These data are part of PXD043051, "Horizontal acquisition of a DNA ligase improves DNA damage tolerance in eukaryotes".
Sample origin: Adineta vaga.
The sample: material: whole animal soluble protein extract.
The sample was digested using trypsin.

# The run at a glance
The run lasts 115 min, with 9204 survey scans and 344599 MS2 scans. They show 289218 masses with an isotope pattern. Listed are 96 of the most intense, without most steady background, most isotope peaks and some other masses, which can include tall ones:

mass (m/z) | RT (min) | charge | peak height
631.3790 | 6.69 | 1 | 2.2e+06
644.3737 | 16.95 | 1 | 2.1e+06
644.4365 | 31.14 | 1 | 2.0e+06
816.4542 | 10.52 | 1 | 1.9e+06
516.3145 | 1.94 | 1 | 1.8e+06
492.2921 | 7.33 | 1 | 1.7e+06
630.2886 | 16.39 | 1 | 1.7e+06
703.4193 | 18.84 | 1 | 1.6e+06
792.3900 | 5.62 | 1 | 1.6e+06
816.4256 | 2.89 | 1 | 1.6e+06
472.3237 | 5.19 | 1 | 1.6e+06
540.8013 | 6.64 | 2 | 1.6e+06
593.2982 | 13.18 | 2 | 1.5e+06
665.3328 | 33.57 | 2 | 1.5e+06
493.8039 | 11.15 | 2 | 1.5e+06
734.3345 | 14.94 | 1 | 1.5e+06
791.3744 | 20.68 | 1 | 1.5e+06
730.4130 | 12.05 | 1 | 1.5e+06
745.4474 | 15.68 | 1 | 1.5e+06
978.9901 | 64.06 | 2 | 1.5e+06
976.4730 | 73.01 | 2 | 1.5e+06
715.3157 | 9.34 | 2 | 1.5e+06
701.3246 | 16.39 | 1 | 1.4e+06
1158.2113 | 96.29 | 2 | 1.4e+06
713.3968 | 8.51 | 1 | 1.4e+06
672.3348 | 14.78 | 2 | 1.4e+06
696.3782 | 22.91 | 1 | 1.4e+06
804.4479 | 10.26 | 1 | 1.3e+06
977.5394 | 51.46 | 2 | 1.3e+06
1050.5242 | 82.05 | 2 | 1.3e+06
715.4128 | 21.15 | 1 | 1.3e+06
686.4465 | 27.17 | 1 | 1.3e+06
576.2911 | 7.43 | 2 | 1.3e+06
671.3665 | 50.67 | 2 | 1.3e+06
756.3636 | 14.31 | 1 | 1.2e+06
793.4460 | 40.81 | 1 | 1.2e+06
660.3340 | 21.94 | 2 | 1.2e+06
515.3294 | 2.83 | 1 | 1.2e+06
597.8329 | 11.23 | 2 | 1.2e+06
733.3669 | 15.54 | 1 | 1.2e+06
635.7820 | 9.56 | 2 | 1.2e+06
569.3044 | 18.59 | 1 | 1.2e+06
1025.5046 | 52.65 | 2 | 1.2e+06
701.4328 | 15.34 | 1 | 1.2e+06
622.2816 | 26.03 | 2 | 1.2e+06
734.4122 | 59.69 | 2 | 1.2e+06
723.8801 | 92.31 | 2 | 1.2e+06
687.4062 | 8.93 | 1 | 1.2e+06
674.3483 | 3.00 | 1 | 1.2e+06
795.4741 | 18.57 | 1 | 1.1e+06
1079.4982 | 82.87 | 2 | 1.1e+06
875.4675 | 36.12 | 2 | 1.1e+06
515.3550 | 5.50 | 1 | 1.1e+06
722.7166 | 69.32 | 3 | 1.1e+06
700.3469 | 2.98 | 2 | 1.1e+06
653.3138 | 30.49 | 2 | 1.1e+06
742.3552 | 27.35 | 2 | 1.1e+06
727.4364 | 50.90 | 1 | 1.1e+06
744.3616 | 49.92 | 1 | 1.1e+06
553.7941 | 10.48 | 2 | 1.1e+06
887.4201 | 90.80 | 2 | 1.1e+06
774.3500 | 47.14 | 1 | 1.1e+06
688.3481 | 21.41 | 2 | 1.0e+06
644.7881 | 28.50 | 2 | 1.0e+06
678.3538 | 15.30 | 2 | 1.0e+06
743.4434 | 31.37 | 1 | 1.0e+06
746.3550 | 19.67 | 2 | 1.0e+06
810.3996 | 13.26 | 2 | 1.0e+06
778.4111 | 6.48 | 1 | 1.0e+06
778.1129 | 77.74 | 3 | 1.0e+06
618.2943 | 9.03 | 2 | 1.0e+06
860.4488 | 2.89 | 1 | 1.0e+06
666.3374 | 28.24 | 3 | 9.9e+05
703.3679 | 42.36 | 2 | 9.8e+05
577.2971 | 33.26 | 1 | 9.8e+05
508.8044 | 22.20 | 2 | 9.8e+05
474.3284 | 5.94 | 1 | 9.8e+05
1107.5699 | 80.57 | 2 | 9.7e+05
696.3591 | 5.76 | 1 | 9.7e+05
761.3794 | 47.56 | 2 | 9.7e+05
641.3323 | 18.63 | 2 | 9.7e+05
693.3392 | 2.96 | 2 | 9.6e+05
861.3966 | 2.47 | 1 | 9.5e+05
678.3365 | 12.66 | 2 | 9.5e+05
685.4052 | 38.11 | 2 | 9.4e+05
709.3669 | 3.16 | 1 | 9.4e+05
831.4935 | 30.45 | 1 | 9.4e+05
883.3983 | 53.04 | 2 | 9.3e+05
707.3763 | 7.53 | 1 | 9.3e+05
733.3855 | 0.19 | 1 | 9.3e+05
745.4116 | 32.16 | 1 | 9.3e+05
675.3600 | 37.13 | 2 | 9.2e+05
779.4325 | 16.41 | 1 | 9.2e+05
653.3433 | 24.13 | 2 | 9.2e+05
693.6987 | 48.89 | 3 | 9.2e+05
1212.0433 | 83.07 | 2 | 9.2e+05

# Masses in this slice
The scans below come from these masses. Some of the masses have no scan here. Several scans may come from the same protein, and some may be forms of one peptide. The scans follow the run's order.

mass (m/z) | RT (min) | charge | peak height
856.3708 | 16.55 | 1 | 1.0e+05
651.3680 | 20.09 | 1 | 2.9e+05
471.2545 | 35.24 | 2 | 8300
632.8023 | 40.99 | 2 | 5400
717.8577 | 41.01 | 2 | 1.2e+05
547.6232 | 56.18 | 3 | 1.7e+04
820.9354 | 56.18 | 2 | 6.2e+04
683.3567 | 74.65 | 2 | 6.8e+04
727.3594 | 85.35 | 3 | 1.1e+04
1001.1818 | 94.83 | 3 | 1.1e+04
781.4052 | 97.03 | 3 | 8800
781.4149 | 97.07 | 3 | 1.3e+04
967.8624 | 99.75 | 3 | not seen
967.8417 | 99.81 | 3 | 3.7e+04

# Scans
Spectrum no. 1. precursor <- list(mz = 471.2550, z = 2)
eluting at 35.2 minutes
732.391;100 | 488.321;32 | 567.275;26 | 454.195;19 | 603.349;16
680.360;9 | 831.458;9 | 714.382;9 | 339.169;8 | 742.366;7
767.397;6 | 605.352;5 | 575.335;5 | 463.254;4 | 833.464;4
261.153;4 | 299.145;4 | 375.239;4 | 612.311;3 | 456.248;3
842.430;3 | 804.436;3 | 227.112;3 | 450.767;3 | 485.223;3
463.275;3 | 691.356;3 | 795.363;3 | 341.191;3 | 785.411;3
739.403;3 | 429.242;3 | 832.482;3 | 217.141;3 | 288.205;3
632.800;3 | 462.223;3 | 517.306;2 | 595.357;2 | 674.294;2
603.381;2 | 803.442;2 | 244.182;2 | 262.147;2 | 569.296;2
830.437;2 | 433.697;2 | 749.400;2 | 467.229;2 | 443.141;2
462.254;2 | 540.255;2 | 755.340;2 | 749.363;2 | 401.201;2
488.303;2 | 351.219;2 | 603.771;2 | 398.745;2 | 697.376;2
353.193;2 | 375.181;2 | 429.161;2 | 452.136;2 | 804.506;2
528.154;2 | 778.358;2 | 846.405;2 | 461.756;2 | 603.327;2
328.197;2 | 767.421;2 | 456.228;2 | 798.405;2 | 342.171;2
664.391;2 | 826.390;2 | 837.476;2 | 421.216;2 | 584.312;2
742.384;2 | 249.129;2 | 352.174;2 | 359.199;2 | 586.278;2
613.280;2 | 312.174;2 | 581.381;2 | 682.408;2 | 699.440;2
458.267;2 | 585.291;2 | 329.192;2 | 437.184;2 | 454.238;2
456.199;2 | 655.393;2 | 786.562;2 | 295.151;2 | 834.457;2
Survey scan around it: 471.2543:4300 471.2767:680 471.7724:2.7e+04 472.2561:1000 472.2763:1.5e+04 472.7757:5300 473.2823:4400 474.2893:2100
Identified fragments: no ion series assigned
Putative peptide: none found

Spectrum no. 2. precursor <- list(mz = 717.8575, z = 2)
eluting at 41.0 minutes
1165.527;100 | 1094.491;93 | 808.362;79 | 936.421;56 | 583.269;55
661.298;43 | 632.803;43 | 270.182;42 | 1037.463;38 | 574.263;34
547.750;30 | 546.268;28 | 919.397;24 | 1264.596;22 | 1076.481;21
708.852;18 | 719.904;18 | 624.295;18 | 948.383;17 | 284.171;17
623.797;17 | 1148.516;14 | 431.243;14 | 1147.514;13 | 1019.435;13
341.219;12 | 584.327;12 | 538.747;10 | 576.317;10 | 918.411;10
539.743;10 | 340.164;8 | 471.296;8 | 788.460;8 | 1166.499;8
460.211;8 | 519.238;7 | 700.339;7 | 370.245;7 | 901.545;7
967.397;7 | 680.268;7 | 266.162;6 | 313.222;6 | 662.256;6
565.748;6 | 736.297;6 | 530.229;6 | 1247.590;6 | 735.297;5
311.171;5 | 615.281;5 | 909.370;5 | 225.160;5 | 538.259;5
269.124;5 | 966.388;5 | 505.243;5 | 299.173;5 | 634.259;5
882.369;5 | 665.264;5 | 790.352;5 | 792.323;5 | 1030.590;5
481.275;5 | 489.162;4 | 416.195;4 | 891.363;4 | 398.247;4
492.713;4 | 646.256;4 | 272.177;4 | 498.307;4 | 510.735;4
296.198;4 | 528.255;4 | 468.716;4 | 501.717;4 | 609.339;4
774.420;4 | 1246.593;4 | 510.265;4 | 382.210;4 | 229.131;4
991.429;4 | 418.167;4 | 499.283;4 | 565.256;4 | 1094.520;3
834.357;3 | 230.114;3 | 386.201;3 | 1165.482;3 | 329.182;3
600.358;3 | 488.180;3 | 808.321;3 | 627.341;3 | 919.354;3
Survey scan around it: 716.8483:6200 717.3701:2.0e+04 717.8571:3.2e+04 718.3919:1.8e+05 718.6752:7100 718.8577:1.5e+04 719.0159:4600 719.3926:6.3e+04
Identified fragments: 284.171 = y2 | 431.243 = y3 | 546.268 = y4 | 661.298 = y5 | 808.362 = y6 | 936.421 = y7 | 468.716 = y7++ | 1037.463 = y8 | 519.238 = y8++ | 1094.491 = y9 | 547.750 = y9++ | 1165.527 = y10 | 583.269 = y10++ | 1264.596 = y11 | 632.803 = y11++ | 270.182 = b3 | 341.219 = b4 | 499.283 = b6 | 627.341 = b7 | 774.420 = b8 | 266.162 = y2-H2O | 528.255 = y4-H2O | 790.352 = y6-H2O | 918.411 = y7-H2O | 919.397 = y7-NH3 | 1076.481 = y9-H2O | 538.747 = y9-H2O++ | 1147.514 = y10-H2O | 574.263 = y10-H2O++ | 1246.593 = y11-H2O | 623.797 = y11-H2O++ | 624.295 = y11-NH3++ | 481.275 = b6-H2O | 609.339 = b7-H2O | 313.222 = a4 | 471.296 = a6 | 708.852 = p-H2O++ | 230.114 = internal TQ | 329.182 = internal VAGT | 1148.516 = y10-H2O M+1 | 1247.590 = y11-H2O M+1
Putative peptide: GIVAGTQFDDFHK (confidence 0.99)

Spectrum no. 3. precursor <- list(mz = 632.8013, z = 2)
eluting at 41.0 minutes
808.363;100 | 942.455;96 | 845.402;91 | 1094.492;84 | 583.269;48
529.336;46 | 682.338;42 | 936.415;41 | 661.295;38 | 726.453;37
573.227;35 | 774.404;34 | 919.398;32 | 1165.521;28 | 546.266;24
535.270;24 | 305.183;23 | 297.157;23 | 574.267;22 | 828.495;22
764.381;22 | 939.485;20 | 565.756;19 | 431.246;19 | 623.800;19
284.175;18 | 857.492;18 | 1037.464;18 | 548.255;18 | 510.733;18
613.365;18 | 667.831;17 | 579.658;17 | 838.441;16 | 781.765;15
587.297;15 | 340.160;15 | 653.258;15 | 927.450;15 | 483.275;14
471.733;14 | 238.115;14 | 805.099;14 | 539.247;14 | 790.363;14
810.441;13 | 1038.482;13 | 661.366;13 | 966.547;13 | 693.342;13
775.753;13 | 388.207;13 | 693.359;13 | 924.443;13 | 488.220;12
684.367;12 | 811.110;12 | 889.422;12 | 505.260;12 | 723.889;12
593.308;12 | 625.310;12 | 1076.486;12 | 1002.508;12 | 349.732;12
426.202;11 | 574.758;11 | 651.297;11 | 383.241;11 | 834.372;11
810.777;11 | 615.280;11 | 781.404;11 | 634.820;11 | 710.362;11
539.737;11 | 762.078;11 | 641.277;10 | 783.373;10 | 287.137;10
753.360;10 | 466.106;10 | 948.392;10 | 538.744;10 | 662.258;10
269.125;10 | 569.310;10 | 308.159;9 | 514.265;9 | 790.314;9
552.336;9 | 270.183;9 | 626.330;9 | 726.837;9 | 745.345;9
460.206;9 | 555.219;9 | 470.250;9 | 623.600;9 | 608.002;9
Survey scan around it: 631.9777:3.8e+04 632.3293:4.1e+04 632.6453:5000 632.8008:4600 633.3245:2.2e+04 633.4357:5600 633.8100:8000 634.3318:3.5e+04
Compared with scan 2, this peptide measures about 170.11 Da lighter. The two peak together, so the shorter may have broken off the longer in the ion source. Shared peaks include that scan's y4, y5, y6, y7, y8, y9, y10 and y10++.
Identified fragments: 284.175 = y2 | 431.246 = y3 | 546.266 = y4 | 661.295 = y5 | 808.363 = y6 | 936.415 = y7 | 1037.464 = y8 | 1094.492 = y9 | 1165.521 = y10 | 583.269 = y10++ | 834.372 = b8 | 790.363 = y6-H2O | 919.398 = y7-NH3 | 460.206 = y7-NH3++ | 510.733 = y8-NH3++ | 1076.486 = y9-H2O | 538.744 = y9-H2O++ | 574.267 = y10-H2O++ | 574.758 = y10-NH3++ | 623.800 = p-H2O++ | 269.125 = internal GTQ-H2O | 287.137 = internal GTQ
Putative peptide: VAGTQFDDFHK (confidence 0.99)

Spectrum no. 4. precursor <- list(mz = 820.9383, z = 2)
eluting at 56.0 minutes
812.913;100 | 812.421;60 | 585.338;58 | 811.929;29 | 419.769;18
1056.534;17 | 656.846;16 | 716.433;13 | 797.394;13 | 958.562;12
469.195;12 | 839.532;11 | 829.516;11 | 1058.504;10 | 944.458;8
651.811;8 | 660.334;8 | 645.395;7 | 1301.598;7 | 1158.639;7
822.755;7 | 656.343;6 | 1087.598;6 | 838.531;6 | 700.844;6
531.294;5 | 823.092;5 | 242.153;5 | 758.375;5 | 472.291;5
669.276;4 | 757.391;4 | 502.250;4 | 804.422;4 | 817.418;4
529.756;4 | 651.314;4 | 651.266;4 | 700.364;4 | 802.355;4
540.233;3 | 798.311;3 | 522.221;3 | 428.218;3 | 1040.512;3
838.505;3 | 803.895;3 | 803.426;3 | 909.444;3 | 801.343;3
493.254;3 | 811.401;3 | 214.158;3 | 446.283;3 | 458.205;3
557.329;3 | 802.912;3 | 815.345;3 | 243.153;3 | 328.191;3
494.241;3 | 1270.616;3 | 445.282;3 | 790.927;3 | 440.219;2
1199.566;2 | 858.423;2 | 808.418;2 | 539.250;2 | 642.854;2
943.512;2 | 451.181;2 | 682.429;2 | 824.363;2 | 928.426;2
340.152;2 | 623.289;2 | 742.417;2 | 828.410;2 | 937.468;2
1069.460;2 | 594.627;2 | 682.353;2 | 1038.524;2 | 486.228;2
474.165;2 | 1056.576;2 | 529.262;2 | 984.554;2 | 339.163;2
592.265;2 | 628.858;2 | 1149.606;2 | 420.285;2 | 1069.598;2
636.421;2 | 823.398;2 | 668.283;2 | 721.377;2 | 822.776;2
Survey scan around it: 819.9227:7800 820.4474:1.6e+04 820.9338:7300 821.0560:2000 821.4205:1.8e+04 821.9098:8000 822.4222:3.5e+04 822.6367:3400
Identified fragments: 585.338 = y5 | 700.364 = y6 | 943.512 = y8 | 1056.576 = y9 | 642.854 = y11++ | 1056.534 = b9 | 682.353 = y6-H2O | 339.163 = b3-H2O | 340.152 = b3-NH3 | 1038.524 = b9-H2O | 811.929 = p-H2O++ | 812.421 = p-NH3++
Putative peptide: QVEDLLSRDPLAER (confidence 0.80)

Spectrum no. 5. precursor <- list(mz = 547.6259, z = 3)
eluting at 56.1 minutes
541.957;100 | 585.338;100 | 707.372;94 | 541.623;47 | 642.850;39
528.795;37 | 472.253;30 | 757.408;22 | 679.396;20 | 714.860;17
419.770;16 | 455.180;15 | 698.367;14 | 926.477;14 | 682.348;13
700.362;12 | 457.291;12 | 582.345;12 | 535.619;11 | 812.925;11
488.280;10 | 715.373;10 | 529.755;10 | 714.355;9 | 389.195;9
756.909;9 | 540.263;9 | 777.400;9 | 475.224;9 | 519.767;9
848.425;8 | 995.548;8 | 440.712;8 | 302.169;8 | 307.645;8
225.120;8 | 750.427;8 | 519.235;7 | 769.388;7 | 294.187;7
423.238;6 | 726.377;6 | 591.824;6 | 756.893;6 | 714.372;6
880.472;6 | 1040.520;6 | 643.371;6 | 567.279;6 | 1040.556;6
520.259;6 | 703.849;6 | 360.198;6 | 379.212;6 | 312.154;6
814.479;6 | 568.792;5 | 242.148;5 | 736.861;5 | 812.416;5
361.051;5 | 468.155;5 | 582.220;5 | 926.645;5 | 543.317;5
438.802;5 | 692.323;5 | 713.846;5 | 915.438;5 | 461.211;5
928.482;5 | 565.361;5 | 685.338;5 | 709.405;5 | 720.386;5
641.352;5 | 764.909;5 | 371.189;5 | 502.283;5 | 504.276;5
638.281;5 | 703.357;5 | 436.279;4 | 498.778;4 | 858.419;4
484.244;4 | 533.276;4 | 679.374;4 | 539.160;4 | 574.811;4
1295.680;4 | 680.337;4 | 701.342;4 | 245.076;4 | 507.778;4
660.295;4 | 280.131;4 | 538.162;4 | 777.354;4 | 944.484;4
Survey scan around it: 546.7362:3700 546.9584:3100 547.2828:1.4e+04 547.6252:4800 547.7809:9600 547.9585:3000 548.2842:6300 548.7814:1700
Identified fragments: 488.280 = y4 | 585.338 = y5 | 700.362 = y6 | 472.253 = y8++ | 528.795 = y9++ | 642.850 = y11++ | 707.372 = y12++ | 756.909 = y13++ | 698.367 = b6 | 682.348 = y6-H2O | 926.477 = y8-NH3 | 455.180 = b4-NH3 | 567.279 = b5-H2O | 519.767 = b9-H2O++ | 520.259 = b9-NH3++ | 541.623 = p-H2O+++ | 541.957 = p-NH3+++ | 245.076 = internal ED
Putative peptide: QVEDLLSRDPLAER (confidence 0.99)

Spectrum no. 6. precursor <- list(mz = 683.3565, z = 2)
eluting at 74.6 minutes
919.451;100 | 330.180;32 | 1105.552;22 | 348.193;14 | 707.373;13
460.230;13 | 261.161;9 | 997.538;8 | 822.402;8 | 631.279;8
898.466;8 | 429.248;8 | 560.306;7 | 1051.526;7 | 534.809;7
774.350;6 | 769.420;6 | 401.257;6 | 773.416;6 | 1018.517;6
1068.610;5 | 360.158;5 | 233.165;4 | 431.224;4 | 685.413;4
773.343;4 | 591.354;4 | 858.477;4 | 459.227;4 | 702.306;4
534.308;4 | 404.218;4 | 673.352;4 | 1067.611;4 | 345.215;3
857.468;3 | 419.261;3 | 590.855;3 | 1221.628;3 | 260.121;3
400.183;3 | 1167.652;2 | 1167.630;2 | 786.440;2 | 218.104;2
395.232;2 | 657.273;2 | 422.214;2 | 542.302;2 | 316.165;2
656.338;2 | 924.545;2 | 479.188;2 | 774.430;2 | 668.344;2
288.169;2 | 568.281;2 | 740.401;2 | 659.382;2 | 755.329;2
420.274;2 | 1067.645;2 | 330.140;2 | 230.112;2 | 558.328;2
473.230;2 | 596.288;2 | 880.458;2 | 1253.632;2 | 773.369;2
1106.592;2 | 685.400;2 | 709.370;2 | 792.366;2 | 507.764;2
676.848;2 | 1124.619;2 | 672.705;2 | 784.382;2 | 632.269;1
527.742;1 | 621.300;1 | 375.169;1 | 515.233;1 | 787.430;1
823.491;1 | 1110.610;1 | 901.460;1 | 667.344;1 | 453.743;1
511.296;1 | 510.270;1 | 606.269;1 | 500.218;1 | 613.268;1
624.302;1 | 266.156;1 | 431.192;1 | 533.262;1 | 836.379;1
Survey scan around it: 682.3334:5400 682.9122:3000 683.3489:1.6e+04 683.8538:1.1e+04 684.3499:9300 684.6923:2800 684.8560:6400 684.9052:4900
Identified fragments: 404.218 = y4 | 560.306 = y6 | 707.373 = y7 | 822.402 = y8 | 919.451 = y9 | 460.230 = y9++ | 1018.517 = y10 | 1105.552 = y11 | 261.161 = b2 | 348.193 = b3 | 542.302 = y6-H2O | 330.180 = b3-H2O | 429.248 = b4-H2O | 233.165 = a2 | 360.158 = internal PDF | 459.227 = internal VPDF
Putative peptide: LFSVPDFVGDAAK (confidence 0.99)

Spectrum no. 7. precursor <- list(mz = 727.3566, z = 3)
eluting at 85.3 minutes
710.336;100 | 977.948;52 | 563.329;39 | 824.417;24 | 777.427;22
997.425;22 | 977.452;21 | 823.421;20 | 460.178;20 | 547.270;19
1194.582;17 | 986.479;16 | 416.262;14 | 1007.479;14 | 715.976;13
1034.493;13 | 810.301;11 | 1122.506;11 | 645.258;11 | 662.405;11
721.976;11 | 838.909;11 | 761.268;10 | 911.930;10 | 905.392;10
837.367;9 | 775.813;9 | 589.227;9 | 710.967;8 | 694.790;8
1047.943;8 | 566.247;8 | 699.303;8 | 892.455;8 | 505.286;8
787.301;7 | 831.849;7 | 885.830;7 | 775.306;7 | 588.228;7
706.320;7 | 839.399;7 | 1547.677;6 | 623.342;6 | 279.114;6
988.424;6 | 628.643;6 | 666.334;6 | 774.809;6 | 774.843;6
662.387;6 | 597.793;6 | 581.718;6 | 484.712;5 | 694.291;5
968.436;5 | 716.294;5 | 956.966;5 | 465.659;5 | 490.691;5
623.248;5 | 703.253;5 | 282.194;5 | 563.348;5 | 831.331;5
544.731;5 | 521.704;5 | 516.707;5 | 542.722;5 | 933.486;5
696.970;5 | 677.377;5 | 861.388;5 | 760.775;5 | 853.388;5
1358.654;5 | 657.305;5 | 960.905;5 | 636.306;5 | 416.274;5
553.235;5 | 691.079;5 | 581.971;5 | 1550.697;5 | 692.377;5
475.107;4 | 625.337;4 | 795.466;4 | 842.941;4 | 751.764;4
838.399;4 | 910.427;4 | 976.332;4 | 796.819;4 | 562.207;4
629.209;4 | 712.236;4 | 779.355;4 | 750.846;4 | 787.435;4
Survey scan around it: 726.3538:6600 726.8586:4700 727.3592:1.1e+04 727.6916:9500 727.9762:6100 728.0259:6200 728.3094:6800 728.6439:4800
Identified fragments: no ion series assigned
Putative peptide: no reliable match

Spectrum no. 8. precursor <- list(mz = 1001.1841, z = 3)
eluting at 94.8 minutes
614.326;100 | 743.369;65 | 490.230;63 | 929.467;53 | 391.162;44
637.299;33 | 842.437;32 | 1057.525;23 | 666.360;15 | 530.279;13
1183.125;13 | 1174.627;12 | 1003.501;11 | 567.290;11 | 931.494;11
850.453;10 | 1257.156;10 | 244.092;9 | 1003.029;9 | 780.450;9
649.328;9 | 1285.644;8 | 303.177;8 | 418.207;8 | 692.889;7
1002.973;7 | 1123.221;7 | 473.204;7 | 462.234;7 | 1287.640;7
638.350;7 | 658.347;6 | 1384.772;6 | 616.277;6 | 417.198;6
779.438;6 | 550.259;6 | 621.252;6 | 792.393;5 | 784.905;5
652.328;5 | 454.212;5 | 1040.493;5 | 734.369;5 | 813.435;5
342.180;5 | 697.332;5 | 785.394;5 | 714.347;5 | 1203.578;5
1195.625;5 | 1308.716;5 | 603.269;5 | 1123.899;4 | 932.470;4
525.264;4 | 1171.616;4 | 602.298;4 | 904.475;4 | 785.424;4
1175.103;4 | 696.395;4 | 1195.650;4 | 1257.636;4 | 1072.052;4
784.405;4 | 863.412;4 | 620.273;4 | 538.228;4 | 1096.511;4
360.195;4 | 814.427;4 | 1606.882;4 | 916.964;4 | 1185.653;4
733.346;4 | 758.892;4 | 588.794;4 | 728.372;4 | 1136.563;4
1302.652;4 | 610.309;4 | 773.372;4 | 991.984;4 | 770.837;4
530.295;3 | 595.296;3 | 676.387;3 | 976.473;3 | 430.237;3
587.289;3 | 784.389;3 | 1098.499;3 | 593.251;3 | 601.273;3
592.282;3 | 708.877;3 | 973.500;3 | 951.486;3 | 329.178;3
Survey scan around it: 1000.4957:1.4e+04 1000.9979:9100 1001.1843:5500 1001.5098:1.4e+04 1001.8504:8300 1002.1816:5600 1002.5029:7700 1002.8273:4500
Identified fragments: 303.177 = y2 | 418.207 = y3 | 614.326 = y5 | 743.369 = y6 | 842.437 = y7 | 929.467 = y8 | 1057.525 = y9 | 1285.644 = y11 | 850.453 = y15++ | 1183.125 = y21++ | 244.092 = b2 | 391.162 = b3 | 490.230 = b4 | 637.299 = b5 | 1203.578 = b10 | 1302.652 = b11 | 1040.493 = y9-NH3 | 734.369 = y13-H2O++ | 784.905 = y14-H2O++ | 785.394 = y14-NH3++ | 473.204 = b4-NH3 | 620.273 = b5-NH3 | 462.234 = a4 | 342.180 = internal NNL | 417.198 = internal TSID | 567.290 = internal PQNNL | 666.360 = internal PQNNLV
Putative peptide: DQFVFPQNNLVITSIDIQSVEPVDQR (confidence 0.99)

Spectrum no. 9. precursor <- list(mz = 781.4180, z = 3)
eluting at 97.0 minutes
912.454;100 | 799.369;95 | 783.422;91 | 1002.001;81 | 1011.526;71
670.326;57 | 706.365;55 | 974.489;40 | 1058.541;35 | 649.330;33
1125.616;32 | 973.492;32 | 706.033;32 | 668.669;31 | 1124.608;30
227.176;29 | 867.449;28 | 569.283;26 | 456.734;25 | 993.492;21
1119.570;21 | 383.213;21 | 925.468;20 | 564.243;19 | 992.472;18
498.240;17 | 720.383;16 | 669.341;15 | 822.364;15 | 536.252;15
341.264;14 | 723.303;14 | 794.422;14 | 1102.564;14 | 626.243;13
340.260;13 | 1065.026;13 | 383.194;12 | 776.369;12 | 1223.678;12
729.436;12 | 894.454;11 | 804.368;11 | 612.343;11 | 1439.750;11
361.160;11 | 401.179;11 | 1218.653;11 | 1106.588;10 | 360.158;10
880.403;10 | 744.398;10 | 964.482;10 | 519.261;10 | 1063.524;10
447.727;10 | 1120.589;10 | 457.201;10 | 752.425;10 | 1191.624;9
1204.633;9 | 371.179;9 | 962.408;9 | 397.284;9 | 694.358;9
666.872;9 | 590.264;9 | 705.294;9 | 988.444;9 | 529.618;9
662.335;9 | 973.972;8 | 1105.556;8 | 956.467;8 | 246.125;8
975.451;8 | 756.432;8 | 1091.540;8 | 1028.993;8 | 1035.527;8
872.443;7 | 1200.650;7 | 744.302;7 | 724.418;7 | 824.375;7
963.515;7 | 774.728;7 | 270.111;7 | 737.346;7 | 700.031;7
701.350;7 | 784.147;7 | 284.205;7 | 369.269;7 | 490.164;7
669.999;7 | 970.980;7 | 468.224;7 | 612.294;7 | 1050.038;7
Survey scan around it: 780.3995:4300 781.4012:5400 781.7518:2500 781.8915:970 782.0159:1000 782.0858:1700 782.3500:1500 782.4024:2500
Identified fragments: 383.213 = y3 | 498.240 = y4 | 569.283 = y5 | 670.326 = y6 | 799.369 = y7 | 912.454 = y8 | 456.734 = y8++ | 1011.526 = y9 | 1124.608 = y10 | 1223.678 = y11 | 612.343 = y11++ | 1439.750 = y13 | 720.383 = y13++ | 867.449 = y15++ | 973.492 = y17++ | 1002.001 = y18++ | 1058.541 = y19++ | 706.033 = y19+++ | 227.176 = b2 | 340.260 = b3 | 397.284 = b4 | 756.432 = b7 | 1119.570 = b10 | 1218.653 = b11 | 894.454 = y8-H2O | 447.727 = y8-H2O++ | 1106.588 = y10-H2O | 964.482 = y17-H2O++ | 1050.038 = y19-NH3++ | 1200.650 = b11-H2O | 270.111 = internal GPD | 360.158 = internal PDF | 383.194 = internal LGPD | 723.303 = internal PDFFTD | 706.365 = y19+++ M+1 | 1125.616 = y10 M+1
Putative peptide: LLLGPDFFTDVIVIETADHAR (confidence 0.99)

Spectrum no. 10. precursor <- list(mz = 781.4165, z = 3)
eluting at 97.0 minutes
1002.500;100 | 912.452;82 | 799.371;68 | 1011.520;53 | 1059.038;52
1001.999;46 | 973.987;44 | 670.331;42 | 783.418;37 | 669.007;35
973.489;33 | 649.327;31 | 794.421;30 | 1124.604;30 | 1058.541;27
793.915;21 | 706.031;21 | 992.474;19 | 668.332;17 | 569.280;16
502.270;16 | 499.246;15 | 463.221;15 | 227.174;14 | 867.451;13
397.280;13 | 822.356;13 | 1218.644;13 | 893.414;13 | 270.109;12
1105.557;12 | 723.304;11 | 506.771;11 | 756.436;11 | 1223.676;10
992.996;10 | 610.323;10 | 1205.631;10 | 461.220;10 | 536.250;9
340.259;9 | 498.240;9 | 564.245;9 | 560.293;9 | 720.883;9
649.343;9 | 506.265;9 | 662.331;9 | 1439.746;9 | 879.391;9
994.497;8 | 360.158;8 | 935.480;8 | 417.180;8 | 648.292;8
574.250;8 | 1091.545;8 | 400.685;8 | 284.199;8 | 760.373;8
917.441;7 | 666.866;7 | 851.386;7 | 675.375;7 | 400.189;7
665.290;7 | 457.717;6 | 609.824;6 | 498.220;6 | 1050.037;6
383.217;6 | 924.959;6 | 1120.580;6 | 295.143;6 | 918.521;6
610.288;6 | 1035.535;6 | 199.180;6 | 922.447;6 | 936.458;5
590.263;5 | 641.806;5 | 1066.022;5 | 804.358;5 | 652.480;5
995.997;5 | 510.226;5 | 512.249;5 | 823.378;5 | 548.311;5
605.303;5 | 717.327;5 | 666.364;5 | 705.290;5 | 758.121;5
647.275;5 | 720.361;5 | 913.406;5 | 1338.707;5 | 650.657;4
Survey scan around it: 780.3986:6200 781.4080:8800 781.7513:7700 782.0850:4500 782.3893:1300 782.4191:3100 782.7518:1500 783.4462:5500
The same precursor as scan 9 and at about the same time. Shared peaks include that scan's y10, y11, y13, y15++, y17++, y18++, y19++ and y19+++.
Identified fragments: 383.217 = y3 | 498.240 = y4 | 569.280 = y5 | 670.331 = y6 | 799.371 = y7 | 400.189 = y7++ | 912.452 = y8 | 1011.520 = y9 | 506.265 = y9++ | 1124.604 = y10 | 1223.676 = y11 | 1338.707 = y12 | 1439.746 = y13 | 793.915 = y14++ | 867.451 = y15++ | 924.959 = y16++ | 973.489 = y17++ | 1001.999 = y18++ | 668.332 = y18+++ | 1058.541 = y19++ | 706.031 = y19+++ | 227.174 = b2 | 340.259 = b3 | 397.280 = b4 | 756.436 = b7 | 1218.644 = b11 | 994.497 = y9-NH3 | 992.996 = y18-H2O++ | 1050.037 = y19-NH3++ | 199.180 = a2 | 270.109 = internal GPD | 284.199 = internal LLG | 295.143 = internal FF | 360.158 = internal PDF | 417.180 = internal GPDF | 463.221 = internal FTDV | 723.304 = internal PDFFTD | 506.771 = y9++ M+1 | 794.421 = y14++ M+1 | 973.987 = y17++ M+1 | 1002.500 = y18++ M+1 | 1059.038 = y19++ M+1
Putative peptide: LLLGPDFFTDVIVIETADHAR (confidence 0.99)

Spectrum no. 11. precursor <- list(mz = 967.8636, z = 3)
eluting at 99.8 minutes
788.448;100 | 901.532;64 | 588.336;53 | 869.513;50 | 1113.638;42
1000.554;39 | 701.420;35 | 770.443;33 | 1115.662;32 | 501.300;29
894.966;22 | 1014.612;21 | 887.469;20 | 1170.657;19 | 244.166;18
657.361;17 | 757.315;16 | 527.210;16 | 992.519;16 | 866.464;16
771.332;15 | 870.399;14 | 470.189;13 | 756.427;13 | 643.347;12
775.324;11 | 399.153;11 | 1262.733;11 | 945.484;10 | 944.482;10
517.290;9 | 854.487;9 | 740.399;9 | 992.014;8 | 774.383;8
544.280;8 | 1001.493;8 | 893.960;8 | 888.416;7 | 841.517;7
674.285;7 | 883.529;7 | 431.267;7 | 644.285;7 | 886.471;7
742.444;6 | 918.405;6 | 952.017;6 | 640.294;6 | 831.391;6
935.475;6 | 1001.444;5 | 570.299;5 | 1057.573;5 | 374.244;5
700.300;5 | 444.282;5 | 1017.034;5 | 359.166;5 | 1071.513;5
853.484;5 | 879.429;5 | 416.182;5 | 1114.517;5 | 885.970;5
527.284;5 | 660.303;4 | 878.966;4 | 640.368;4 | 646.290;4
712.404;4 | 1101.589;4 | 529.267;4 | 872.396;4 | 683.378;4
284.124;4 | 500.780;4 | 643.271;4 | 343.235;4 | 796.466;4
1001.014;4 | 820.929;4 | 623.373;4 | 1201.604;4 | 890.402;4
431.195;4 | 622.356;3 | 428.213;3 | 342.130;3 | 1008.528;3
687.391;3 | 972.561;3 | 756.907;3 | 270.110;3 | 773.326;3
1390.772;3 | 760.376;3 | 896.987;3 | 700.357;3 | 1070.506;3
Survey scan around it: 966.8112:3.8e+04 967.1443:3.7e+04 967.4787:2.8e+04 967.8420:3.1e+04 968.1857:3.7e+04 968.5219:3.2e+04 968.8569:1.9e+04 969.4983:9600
Identified fragments: no ion series assigned
Putative peptide: no confident match

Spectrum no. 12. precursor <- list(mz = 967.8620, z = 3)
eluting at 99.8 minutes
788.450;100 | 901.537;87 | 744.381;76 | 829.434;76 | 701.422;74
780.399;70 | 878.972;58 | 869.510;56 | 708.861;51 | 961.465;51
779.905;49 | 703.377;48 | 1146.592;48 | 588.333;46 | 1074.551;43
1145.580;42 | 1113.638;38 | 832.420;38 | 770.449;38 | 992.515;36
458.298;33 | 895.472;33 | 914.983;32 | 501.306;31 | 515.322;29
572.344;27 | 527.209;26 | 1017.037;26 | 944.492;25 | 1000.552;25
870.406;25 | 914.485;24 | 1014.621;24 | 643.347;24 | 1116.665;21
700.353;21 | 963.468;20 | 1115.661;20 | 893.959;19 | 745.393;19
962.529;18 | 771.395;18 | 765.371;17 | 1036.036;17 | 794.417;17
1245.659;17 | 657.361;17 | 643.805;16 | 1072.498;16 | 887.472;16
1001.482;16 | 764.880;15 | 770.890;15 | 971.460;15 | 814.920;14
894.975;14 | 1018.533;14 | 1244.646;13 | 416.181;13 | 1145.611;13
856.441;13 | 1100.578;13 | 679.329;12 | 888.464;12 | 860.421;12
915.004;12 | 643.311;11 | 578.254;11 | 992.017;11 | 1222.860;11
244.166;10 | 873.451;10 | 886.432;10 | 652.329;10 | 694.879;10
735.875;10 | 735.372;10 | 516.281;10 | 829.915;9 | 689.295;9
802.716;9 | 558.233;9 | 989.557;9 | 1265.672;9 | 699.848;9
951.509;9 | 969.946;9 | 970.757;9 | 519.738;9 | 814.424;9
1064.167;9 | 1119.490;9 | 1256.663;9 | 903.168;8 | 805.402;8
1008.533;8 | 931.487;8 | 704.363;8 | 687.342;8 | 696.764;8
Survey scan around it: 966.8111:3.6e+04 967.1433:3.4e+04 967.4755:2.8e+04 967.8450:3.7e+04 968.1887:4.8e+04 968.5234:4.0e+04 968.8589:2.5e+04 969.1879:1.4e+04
Identified fragments: 244.166 = y2 | 501.306 = y5 | 588.333 = y6 | 701.422 = y7 | 788.450 = y8 | 901.537 = y9 | 1014.621 = y10 | 1115.661 = y11 | 894.975 = y17++ | 951.509 = y18++ | 1017.037 = y19++ | 657.361 = b6 | 770.449 = b7 | 869.510 = b8 | 1000.552 = b9 | 1113.638 = b10 | 1008.533 = y19-NH3++ | 1116.665 = y11 M+1
Putative peptide: IVFGPE[Methyl]LVMLGPDEQFTLLSLSGTVPK (confidence 0.80)

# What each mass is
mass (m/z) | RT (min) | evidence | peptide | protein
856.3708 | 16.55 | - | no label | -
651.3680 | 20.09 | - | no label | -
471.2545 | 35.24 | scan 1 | no label | -
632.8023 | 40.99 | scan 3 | VAGTQFDDFHK | Major vault protein (A0A815NM19)
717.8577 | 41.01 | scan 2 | GIVAGTQFDDFHK | Major vault protein (A0A815NM19)
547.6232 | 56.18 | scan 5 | QVEDLLSRDPLAER | Major vault protein (A0A815NM19)
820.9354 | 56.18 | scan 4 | QVEDLLSRDPLAER (uncertain) | Major vault protein (A0A815NM19), if the peptide is right
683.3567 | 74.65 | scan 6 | LFSVPDFVGDAAK | Major vault protein (A0A815NM19)
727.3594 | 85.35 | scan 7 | no label | -
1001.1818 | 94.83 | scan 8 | DQFVFPQNNLVITSIDIQSVEPVDQR | Major vault protein (A0A815NM19)
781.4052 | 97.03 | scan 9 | LLLGPDFFTDVIVIETADHAR | Major vault protein (A0A815NM19)
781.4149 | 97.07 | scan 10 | LLLGPDFFTDVIVIETADHAR | Major vault protein (A0A815NM19)
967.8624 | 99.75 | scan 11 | no label | -
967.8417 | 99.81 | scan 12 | IVFGPE[Methyl]LVMLGPDEQFTLLSLSGTVPK (uncertain) | Major vault protein (A0A815NM19), if the peptide is right

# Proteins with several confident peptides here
- Scans 2, 3, 5, 6, 8, 9 and 10: 6 peptides of Major vault protein (EDS130_LOCUS38763, A0A815NM19, Adineta ricciae). These scans cover residues 433-446, 539-559, 584-596, 604-616 and 637-662 of its 889 residues. Scans 4 and 12 may belong here too.